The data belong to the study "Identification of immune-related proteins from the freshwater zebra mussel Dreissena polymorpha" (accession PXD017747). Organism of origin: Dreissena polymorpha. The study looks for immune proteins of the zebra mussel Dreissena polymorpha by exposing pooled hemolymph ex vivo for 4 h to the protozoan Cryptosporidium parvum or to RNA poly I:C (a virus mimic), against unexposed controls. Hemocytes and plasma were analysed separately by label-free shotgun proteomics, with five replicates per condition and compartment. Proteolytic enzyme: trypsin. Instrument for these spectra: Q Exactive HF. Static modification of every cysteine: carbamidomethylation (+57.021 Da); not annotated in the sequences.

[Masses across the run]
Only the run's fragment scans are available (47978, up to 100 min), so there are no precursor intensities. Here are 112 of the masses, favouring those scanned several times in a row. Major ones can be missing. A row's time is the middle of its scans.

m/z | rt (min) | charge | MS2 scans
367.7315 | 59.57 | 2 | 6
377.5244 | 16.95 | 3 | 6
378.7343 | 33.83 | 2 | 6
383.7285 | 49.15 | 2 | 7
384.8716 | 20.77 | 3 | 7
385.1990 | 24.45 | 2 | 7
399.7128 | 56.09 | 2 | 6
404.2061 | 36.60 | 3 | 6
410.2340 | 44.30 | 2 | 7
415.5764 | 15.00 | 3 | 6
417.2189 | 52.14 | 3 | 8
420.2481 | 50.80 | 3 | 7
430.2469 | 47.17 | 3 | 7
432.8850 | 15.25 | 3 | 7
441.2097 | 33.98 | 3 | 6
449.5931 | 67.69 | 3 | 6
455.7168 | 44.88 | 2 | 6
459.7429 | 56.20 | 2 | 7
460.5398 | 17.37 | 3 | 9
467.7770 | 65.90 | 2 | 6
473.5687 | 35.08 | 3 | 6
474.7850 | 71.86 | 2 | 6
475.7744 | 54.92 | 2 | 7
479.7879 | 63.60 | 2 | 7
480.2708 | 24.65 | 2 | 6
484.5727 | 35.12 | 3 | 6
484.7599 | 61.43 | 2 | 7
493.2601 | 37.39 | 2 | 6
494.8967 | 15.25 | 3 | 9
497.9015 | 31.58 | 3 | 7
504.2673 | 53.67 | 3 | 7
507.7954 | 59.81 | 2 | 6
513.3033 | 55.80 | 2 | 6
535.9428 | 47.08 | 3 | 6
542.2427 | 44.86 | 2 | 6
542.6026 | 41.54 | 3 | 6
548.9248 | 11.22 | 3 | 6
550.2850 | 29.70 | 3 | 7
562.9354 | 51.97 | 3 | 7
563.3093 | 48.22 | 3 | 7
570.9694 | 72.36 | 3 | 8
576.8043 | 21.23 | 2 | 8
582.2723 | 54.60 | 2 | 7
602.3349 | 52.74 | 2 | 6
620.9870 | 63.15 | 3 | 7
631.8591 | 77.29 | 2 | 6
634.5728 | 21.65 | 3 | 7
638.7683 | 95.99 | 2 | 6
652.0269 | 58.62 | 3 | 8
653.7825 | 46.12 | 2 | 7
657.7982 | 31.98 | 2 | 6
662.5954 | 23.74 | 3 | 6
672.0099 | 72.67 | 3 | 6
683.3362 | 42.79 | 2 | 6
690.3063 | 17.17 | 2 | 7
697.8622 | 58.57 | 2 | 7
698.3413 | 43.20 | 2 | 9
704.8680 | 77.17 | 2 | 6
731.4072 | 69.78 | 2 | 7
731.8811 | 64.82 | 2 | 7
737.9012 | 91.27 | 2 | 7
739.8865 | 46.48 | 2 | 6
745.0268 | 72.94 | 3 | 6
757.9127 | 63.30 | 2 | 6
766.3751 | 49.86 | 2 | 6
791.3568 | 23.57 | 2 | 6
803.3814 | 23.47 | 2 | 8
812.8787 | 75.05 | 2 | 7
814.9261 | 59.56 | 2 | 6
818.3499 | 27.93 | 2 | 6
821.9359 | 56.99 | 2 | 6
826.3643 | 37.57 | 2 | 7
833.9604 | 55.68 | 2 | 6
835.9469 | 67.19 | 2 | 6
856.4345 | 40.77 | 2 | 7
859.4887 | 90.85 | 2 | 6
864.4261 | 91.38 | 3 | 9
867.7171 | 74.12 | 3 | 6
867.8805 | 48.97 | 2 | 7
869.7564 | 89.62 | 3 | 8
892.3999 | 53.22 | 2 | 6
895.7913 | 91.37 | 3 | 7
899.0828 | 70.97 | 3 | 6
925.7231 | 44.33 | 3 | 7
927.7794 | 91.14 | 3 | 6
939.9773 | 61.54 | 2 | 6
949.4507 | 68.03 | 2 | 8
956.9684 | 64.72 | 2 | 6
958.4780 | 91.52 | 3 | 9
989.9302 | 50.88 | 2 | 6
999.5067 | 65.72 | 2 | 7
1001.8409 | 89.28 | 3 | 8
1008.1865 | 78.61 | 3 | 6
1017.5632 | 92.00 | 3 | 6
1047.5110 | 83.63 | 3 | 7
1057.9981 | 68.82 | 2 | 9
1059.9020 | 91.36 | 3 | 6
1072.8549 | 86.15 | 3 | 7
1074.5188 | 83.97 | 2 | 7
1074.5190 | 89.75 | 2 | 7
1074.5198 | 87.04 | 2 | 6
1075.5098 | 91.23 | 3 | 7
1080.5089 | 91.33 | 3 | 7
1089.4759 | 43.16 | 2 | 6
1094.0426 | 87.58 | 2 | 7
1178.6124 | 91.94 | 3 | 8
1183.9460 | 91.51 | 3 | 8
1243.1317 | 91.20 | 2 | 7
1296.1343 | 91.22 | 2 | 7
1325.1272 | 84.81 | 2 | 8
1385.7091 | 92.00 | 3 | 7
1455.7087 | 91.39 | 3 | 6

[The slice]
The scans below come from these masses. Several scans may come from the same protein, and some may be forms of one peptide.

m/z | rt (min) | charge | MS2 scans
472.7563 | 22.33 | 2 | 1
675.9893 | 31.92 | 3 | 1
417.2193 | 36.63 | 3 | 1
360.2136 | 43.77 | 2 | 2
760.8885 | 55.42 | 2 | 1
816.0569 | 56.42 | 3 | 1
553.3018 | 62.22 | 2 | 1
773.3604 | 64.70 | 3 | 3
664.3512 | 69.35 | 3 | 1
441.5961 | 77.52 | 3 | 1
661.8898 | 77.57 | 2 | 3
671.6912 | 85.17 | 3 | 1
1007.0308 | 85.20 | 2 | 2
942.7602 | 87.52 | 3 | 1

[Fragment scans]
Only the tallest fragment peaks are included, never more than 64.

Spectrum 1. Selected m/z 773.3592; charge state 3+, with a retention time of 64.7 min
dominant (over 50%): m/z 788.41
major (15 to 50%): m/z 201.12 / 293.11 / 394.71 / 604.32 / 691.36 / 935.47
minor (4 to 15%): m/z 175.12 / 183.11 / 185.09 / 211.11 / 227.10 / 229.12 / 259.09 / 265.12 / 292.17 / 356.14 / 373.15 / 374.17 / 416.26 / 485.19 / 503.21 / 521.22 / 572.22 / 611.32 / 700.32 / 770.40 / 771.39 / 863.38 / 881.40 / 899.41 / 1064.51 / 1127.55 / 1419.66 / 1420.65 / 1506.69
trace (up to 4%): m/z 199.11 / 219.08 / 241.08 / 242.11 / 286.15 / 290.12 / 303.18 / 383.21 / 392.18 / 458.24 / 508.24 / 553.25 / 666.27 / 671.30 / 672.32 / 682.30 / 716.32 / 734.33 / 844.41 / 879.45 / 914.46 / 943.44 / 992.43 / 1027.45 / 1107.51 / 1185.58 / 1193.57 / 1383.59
Possible peptides:
* EVYEYKSPEEEFPSGMLQR (0.99)
From: Rho GDP-dissociation inhibitor (DPMN_025019, A0A9D4LPZ7)
Fragment assignments:
175.12: y1
185.09: internal SP
199.11: internal PE-CO
201.12: a2
211.11: b2-H2O
227.10: internal PE
229.12: b2
241.08: internal EE-H2O
242.11: internal PSG
259.09: internal EE
265.12: internal YE-CO
286.15: y2-NH3
292.17: internal YK
293.11: internal YE
303.18: y2
356.14: internal PEE
373.15: internal PSGM
374.17: b3-H2O
392.18: b3
394.71: y7 2+
416.26: y3
485.19: internal PEEE
503.21: b4-H2O
508.24: internal EYKS
521.22: b4
604.32: y5
666.27: b5-H2O
691.36: y6
770.40: y7-H2O
771.39: y7-NH3
788.41: y7
881.40: b7-H2O
899.41: b7
935.47: y8
1064.51: y9
1107.51: b9-H2O
1193.57: y10
1383.59: b11
1419.66: y12
1506.69: y13

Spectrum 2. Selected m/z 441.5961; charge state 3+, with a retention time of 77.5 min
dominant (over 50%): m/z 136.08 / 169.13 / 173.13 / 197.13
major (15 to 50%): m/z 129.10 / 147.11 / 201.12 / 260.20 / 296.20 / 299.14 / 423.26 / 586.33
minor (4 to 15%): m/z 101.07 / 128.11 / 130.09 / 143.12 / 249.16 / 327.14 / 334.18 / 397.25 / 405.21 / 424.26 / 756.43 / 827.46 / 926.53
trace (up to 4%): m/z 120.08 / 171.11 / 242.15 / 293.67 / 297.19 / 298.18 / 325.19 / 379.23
Possible peptides:
* TVPVVAGLYYLK (0.99)
From: Uncharacterized protein (DPMN_069854, A0A9D3Z1Y8)
Fragment assignments:
129.10: y1-H2O
130.09: y1-NH3
136.08: immonium Y
143.12: internal VA-CO
147.11: y1
169.13: internal VP-CO
171.11: internal VA
173.13: a2
197.13: internal VP
201.12: b2
242.15: internal AGL
260.20: y2
293.67: y4 2+
296.20: internal VPV
298.18: b3
299.14: internal YY-CO
327.14: internal YY
334.18: internal GLY
379.23: b4-H2O
397.25: b4
405.21: internal AGLY
423.26: y3
424.26: internal PVVAG
586.33: y4
756.43: y6
827.46: y7
926.53: y8

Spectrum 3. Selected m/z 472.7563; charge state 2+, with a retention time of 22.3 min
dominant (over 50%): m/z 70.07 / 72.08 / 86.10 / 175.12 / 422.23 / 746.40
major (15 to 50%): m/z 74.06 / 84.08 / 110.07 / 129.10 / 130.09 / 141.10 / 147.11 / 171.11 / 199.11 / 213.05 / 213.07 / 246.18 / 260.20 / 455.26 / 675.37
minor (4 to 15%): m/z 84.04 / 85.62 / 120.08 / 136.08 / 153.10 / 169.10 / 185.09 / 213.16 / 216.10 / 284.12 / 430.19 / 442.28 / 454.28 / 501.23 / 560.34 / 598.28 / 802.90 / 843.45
Possible peptides:
* TPAGKLDDK (0.98)
From: Succinate dehydrogenase assembly factor 4, mitochondrial (DPMN_048233, A0A9D4D9K6)
Fragment assignments:
70.07: immonium P
74.06: a1
84.08: immonium K-NH3
86.10: immonium L/I
129.10: y1-H2O
130.09: y1-NH3
141.10: internal PA-CO
147.11: y1
169.10: internal PA
171.11: a2
199.11: b2
422.23: y8 2+
455.26: b5
675.37: y6
746.40: y7
843.45: y8

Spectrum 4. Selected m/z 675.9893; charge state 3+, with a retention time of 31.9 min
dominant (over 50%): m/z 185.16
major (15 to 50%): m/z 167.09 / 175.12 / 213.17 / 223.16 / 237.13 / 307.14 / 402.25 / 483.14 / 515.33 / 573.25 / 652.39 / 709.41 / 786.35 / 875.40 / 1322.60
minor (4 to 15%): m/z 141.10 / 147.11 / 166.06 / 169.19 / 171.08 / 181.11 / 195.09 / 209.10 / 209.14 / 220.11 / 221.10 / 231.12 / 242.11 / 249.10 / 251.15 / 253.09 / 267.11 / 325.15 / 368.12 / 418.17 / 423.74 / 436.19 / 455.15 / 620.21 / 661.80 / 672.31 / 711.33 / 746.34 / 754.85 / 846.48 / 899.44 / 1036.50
Possible peptides:
* VIGTM[+15.9949]SVGNDHINVHECK (0.99)
From: Glyoxylate reductase/hydroxypyruvate reductase (DPMN_168423, A0A9D4F1R7)
Fragment assignments:
147.11: y1
185.16: a2
307.14: y2
418.17: y3-H2O
436.19: y3
573.25: y4
661.80: y11 2+
672.31: y5
711.33: y12 2+
746.34: y13-NH3 2+
754.85: y13 2+
786.35: y6
899.44: y7
1036.50: y8
1322.60: y11

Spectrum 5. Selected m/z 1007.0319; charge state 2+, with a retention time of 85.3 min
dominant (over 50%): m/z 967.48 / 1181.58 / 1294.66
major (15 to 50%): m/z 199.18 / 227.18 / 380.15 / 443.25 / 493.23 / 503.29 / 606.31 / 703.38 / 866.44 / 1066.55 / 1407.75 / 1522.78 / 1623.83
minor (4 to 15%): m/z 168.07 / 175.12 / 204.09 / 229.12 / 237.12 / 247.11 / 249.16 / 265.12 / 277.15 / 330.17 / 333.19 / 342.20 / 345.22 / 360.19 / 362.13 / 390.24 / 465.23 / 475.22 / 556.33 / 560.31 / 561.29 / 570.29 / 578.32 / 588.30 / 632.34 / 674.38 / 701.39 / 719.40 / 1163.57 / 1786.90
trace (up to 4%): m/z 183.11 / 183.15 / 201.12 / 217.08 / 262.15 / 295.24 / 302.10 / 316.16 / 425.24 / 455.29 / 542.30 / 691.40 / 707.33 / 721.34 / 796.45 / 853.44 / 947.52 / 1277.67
Possible peptides:
* ILYTDLIDVTYAEGIASR (0.99)
From: Glyoxylate reductase/hydroxypyruvate reductase (DPMN_168423, A0A9D4F1R7)
Fragment assignments:
175.12: y1
183.11: internal VT-H2O
199.18: a2
201.12: internal VT
217.08: internal TD
227.18: b2
229.12: internal DL
237.12: internal YT-CO
247.11: internal YT-H2O
249.16: internal LY-CO
262.15: y2
265.12: internal YT
277.15: internal LY
316.16: y3-NH3
330.17: internal TDL
333.19: y3
342.20: internal DLI
362.13: internal YTD-H2O
380.15: internal YTD
390.24: b3
443.25: internal TDLI
493.23: internal LYTD
503.29: y5
578.32: a5
588.30: b5-H2O
606.31: b5
632.34: y6
691.40: a6
701.39: b6-H2O
703.38: y7
719.40: b6
866.44: y8
947.52: b8
967.48: y9
1066.55: y10
1163.57: y11-H2O
1181.58: y11
1294.66: y12
1407.75: y13
1522.78: y14
1623.83: y15
1786.90: y16

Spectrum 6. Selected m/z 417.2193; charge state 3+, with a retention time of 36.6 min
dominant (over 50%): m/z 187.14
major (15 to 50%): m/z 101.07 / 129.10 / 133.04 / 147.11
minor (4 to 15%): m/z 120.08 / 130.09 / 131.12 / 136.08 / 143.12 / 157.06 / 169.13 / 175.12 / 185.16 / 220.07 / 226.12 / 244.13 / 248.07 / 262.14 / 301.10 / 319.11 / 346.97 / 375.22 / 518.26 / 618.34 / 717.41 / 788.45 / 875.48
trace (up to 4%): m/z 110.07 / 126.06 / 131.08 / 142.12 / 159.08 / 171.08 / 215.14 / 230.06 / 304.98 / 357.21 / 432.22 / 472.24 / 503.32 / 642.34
Possible peptides:
* TICSAVDKLDK (0.99)
From: histidine--tRNA ligase (DPMN_108081, A0A9D4K8E4)
Fragment assignments:
129.10: y1-H2O
130.09: y1-NH3
131.08: internal SA-CO
133.04: immonium C(cam)
147.11: y1
159.08: internal SA
187.14: a2
215.14: b2
220.07: internal CS-CO
230.06: internal CS-H2O
244.13: y2-H2O
248.07: internal CS
262.14: y2
301.10: internal CSA-H2O
319.11: internal CSA
357.21: y3-H2O
375.22: y3
472.24: internal DKLD
503.32: y4
518.26: y9 2+
618.34: y5
717.41: y6
788.45: y7
875.48: y8

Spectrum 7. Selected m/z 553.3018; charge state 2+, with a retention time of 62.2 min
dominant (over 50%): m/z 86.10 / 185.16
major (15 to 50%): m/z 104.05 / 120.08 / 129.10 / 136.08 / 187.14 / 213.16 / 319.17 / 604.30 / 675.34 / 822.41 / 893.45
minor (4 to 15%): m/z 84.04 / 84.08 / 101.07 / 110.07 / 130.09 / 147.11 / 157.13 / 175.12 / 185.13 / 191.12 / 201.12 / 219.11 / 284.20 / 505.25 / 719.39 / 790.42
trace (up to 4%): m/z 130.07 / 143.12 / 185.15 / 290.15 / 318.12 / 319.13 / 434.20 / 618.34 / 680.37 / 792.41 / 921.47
Possible peptides:
* VIAFAGLDSGR (0.99)
From: Uncharacterized protein (DPMN_104299, A0A9D4H7G7)
Fragment assignments:
86.10: immonium L/I
120.08: immonium F
157.13: internal IA-CO
175.12: y1
185.13: internal IA
185.16: a2
191.12: internal AF-CO
213.16: b2
219.11: internal AF
284.20: b3
290.15: internal AFA
319.17: y3
434.20: y4
604.30: y6
675.34: y7
822.41: y8
893.45: y9

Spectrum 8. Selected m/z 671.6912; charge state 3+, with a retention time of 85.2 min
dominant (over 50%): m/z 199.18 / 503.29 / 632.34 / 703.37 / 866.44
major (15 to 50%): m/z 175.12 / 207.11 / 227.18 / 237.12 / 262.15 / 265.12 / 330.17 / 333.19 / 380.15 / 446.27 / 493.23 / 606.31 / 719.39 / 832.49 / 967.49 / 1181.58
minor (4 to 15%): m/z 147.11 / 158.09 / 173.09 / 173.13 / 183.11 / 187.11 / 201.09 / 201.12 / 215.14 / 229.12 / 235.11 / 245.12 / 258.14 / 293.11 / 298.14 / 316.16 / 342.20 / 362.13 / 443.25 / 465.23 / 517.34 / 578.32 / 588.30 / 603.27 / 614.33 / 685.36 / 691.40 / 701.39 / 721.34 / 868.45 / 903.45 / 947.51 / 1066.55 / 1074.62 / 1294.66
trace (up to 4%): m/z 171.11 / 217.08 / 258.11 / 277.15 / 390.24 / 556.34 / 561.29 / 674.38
Same neutral mass as scan 5, at another charge and at about the same time. The peaks in common include scan 5's y5, y6, y7, y8, y9, y10, y11 and y12.
Possible peptides:
* ILYTDLIDVTYAEGIASR (0.99)
From: Glyoxylate reductase/hydroxypyruvate reductase (DPMN_168423, A0A9D4F1R7)
Fragment assignments:
158.09: y1-NH3
171.11: internal GI
173.09: internal AE-CO
173.13: internal VT-CO
175.12: y1
183.11: internal VT-H2O
199.18: a2
201.09: internal AE
201.12: internal VT
207.11: internal YA-CO
217.08: internal TD
227.18: b2
229.12: internal DL
235.11: internal YA
237.12: internal YT-CO
245.12: y2-NH3
258.11: internal AEG
262.15: y2
265.12: internal YT
277.15: internal LY
316.16: y3-NH3
330.17: internal TDL
333.19: y3
342.20: internal DLI
362.13: internal YTD-H2O
380.15: internal YTD
390.24: b3
443.25: internal TDLI
446.27: y4
493.23: internal LYTD
503.29: y5
578.32: a5
588.30: b5-H2O
606.31: b5
614.33: y6-H2O
632.34: y6
685.36: y7-H2O
691.40: a6
701.39: b6-H2O
703.37: y7
719.39: b6
832.49: b7
866.44: y8
947.51: b8
967.49: y9
1066.55: y10
1181.58: y11
1294.66: y12

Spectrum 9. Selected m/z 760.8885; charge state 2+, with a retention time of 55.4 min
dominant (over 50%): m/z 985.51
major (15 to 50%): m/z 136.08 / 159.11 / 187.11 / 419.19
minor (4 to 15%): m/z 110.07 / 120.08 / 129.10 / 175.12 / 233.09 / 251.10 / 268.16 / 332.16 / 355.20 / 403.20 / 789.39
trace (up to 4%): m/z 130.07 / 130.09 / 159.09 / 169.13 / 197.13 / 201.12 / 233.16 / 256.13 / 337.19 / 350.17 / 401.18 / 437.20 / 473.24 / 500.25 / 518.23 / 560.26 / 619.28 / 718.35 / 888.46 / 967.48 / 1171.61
Possible peptides:
* SVYSVPVAVTDNGGR (0.99)
From: Uncharacterized protein (DPMN_104299, A0A9D4H7G7)
Fragment assignments:
136.08: immonium Y
159.11: a2
169.13: internal VP-CO
175.12: y1
187.11: b2
197.13: internal VP
201.12: internal VT
233.09: internal YS-H2O
251.10: internal YS
268.16: internal PVA
332.16: b3-H2O
350.17: b3
403.20: y4
419.19: b4-H2O
437.20: b4
518.23: y5
619.28: y6
718.35: y7
789.39: y8
888.46: y9
985.51: y10
1171.61: y12

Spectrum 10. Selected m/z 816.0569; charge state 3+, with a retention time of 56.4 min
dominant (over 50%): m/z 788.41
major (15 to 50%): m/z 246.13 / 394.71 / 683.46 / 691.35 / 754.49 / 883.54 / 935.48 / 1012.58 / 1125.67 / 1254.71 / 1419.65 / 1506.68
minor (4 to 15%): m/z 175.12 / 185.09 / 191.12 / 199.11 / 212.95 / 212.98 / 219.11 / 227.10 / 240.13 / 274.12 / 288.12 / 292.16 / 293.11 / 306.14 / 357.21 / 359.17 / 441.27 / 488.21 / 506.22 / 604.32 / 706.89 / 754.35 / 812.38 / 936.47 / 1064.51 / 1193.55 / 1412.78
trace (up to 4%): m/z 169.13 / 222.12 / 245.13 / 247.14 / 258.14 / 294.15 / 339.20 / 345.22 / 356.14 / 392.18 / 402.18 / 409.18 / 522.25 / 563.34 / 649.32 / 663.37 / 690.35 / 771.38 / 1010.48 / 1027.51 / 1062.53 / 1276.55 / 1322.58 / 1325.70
Compared with scan 1, this peptide measures about 128.09 Da heavier. The peaks in common include scan 1's y6, y7, y7 2+, y8, y9, y10, y12 and y13. Shifted by that mass: scan 1's b2 to 357.21 (b3 here), b4 to 649.32 (b5 here), b7 to 1027.51 (b8 here).
Possible peptides:
* KEVYEYKSPEEEFPSGMLQR (0.99)
From: Rho GDP-dissociation inhibitor (DPMN_025019, A0A9D4LPZ7)
Fragment assignments:
175.12: y1
185.09: internal SP
199.11: internal PE-CO
227.10: internal PE
240.13: b2-H2O
245.13: internal FP
258.14: b2
292.16: internal YK
293.11: internal YE
294.15: y5-NH3 2+
339.20: b3-H2O
356.14: internal PEE
357.21: b3
392.18: internal EVY
394.71: y7 2+
604.32: y5
649.32: b5
691.35: y6
771.38: y7-NH3
788.41: y7
812.38: b6
935.48: y8
1010.48: b8-NH3
1027.51: b8
1064.51: y9
1193.55: y10
1322.58: y11
1419.65: y12
1506.68: y13

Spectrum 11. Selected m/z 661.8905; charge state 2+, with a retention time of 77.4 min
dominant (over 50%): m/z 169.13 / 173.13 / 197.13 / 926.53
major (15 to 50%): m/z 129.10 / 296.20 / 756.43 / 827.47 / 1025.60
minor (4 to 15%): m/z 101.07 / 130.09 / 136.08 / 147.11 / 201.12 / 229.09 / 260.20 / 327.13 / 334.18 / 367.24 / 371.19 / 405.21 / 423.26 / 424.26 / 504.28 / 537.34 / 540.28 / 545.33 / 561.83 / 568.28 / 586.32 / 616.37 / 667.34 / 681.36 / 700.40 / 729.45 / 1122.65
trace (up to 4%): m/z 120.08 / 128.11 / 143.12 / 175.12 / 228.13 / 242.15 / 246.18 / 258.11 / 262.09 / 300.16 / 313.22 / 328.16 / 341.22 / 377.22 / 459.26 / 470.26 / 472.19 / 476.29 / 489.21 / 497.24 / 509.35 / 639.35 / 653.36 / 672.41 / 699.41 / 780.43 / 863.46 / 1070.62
The same neutral mass as scan 2, in a different charge state and at about the same time. The peaks in common include that scan's b2, y1, y2, y3, y4, y6, y7 and y8.
Possible peptides:
* TVPVVAGLYYLK (0.99)
From: Uncharacterized protein (DPMN_069854, A0A9D3Z1Y8)
Fragment assignments:
129.10: y1-H2O
130.09: y1-NH3
136.08: immonium Y
147.11: y1
169.13: internal VP-CO
173.13: a2
197.13: internal VP
201.12: b2
228.13: internal VAG
242.15: internal AGL
260.20: y2
296.20: internal VPV
327.13: internal YY
334.18: internal GLY
341.22: internal VAGL
367.24: internal PVVA
405.21: internal AGLY
423.26: y3
424.26: internal PVVAG
497.24: internal GLYY
537.34: internal PVVAGL
561.83: y10 2+
586.32: y4
699.41: y5
756.43: y6
827.47: y7
926.53: y8
1025.60: y9
1122.65: y10
Probable second peptide in the scan: GVM[+15.9949]NAVNNVNNIIAGELVK/3 at m/z 662.36, with y2 246.18, b5 489.21, y5 545.33, y6 616.37, y7 729.45, y10 1070.62

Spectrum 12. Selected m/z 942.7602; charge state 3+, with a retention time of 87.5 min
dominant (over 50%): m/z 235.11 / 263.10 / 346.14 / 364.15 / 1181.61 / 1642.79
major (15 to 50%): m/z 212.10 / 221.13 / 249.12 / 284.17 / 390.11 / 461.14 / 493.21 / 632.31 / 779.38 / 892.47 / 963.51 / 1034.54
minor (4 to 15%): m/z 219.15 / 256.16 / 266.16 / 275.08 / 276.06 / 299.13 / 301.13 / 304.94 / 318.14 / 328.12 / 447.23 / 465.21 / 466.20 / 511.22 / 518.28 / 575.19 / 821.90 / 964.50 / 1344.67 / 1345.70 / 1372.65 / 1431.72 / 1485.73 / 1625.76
Possible peptides:
* DFTFVNCDANPNSYFAALFNAYHK (0.99)
From: Sushi domain-containing protein (DPMN_100300, A0A9D4LH93)
Fragment assignments:
212.10: internal NP
221.13: internal FT-CO
235.11: a2
249.12: internal FT
256.16: internal AAL
263.10: b2
266.16: y2-H2O
275.08: internal NC
276.06: internal CD
284.17: y2
299.13: internal PNS
301.13: internal YH
346.14: b3-H2O
364.15: b3
390.11: internal NCD
447.23: y3
461.14: internal NCDA
493.21: b4-H2O
511.22: b4
518.28: y4
632.31: y5
779.38: y6
821.90: y14 2+
892.47: y7
963.51: y8
1034.54: y9
1181.61: y10
1344.67: y11
1431.72: y12
1625.76: y14-NH3
1642.79: y14

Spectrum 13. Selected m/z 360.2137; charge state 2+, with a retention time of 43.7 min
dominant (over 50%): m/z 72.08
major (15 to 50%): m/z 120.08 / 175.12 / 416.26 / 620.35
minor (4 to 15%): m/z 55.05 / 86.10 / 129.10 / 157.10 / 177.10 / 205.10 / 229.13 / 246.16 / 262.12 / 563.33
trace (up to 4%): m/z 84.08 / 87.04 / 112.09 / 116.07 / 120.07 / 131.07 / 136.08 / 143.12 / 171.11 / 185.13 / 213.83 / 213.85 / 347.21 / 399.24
Possible peptides:
* VGFGIAR (0.98)
From: Glyoxylate reductase/hydroxypyruvate reductase (DPMN_168423, A0A9D4F1R7)
Fragment assignments:
72.08: immonium V
86.10: immonium L/I
112.09: immonium R-NH3
120.08: immonium F
129.10: a2
143.12: internal GI-CO
157.10: b2
171.11: internal GI
175.12: y1
177.10: internal GF-CO
185.13: internal IA
205.10: internal GF
229.13: y2-NH3
246.16: y2
262.12: internal GFG
399.24: y4-NH3
416.26: y4
563.33: y5
620.35: y6

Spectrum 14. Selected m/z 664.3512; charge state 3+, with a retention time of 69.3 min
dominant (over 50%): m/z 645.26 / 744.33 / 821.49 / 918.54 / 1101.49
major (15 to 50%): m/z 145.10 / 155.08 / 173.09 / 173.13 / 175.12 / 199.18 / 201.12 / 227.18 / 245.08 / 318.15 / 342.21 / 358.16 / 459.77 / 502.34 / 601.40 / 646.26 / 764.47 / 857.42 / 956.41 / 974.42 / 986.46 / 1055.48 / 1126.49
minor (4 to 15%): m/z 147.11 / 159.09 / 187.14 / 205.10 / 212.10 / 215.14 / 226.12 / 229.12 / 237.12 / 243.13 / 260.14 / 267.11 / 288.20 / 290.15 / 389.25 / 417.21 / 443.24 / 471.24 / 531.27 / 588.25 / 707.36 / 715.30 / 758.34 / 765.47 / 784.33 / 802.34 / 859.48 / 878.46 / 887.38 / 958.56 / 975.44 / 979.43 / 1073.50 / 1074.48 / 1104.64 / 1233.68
Possible peptides:
* TAGYLDHESVPGYVLTIR (0.90)
From: Uncharacterized protein (DPMN_104299, A0A9D4H7G7)
Fragment assignments:
145.10: a2
155.08: b2-H2O
173.09: b2
175.12: y1
187.14: internal LT-CO
201.12: internal LD-CO
212.10: b3-H2O
215.14: internal LT
229.12: internal LD
267.11: internal HE
288.20: y2
318.15: internal PGY
389.25: y3
417.21: internal VPGY
459.77: y8 2+
502.34: y4
601.40: y5
758.34: b7
764.47: y6
821.49: y7
887.38: b8
918.54: y8
956.41: b9-H2O
974.42: b9
1055.48: b10-H2O
1073.50: b10
1104.64: y10
1233.68: y11

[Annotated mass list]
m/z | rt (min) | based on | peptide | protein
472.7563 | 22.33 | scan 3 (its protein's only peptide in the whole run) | TPAGKLDDK | Succinate dehydrogenase assembly factor 4, mitochondrial (A0A9D4D9K6) (rests on one peptide)
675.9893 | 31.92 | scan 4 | VIGTM[+15.9949]SVGNDHINVHECK | Glyoxylate reductase/hydroxypyruvate reductase (A0A9D4F1R7)
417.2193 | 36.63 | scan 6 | TICSAVDKLDK | histidine--tRNA ligase (A0A9D4K8E4)
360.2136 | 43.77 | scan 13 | VGFGIAR | Glyoxylate reductase/hydroxypyruvate reductase (A0A9D4F1R7)
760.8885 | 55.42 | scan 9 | SVYSVPVAVTDNGGR | Uncharacterized protein (A0A9D4H7G7)
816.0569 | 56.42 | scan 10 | KEVYEYKSPEEEFPSGMLQR | Rho GDP-dissociation inhibitor (A0A9D4LPZ7)
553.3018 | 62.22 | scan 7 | VIAFAGLDSGR | Uncharacterized protein (A0A9D4H7G7)
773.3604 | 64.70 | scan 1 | EVYEYKSPEEEFPSGMLQR | Rho GDP-dissociation inhibitor (A0A9D4LPZ7)
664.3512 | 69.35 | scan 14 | TAGYLDHESVPGYVLTIR | Uncharacterized protein (A0A9D4H7G7)
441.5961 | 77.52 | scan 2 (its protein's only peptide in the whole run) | TVPVVAGLYYLK | Uncharacterized protein (A0A9D3Z1Y8) (rests on one peptide)
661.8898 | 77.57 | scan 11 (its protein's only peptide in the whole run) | TVPVVAGLYYLK | Uncharacterized protein (A0A9D3Z1Y8) (rests on one peptide)
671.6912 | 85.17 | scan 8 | ILYTDLIDVTYAEGIASR | Glyoxylate reductase/hydroxypyruvate reductase (A0A9D4F1R7)
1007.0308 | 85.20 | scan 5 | ILYTDLIDVTYAEGIASR | Glyoxylate reductase/hydroxypyruvate reductase (A0A9D4F1R7)
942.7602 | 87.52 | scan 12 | DFTFVNCDANPNSYFAALFNAYHK | Sushi domain-containing protein (A0A9D4LH93)

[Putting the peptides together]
- Scans 1 and 10: 2 peptides of Rho GDP-dissociation inhibitor (DPMN_025019, A0A9D4LPZ7). These scans cover residues 9-28 of its 60 residues.
- Scans 4, 5, 8 and 13: 3 peptides of Glyoxylate reductase/hydroxypyruvate reductase (DPMN_168423, A0A9D4F1R7). These scans cover residues 72-89, 159-165 and 175-192 of its 311 residues.
- Scans 7, 9 and 14: 3 peptides of Uncharacterized protein (DPMN_104299, A0A9D4H7G7). These scans cover residues 318-332, 1032-1049 and 1339-1349 of its 2440 residues.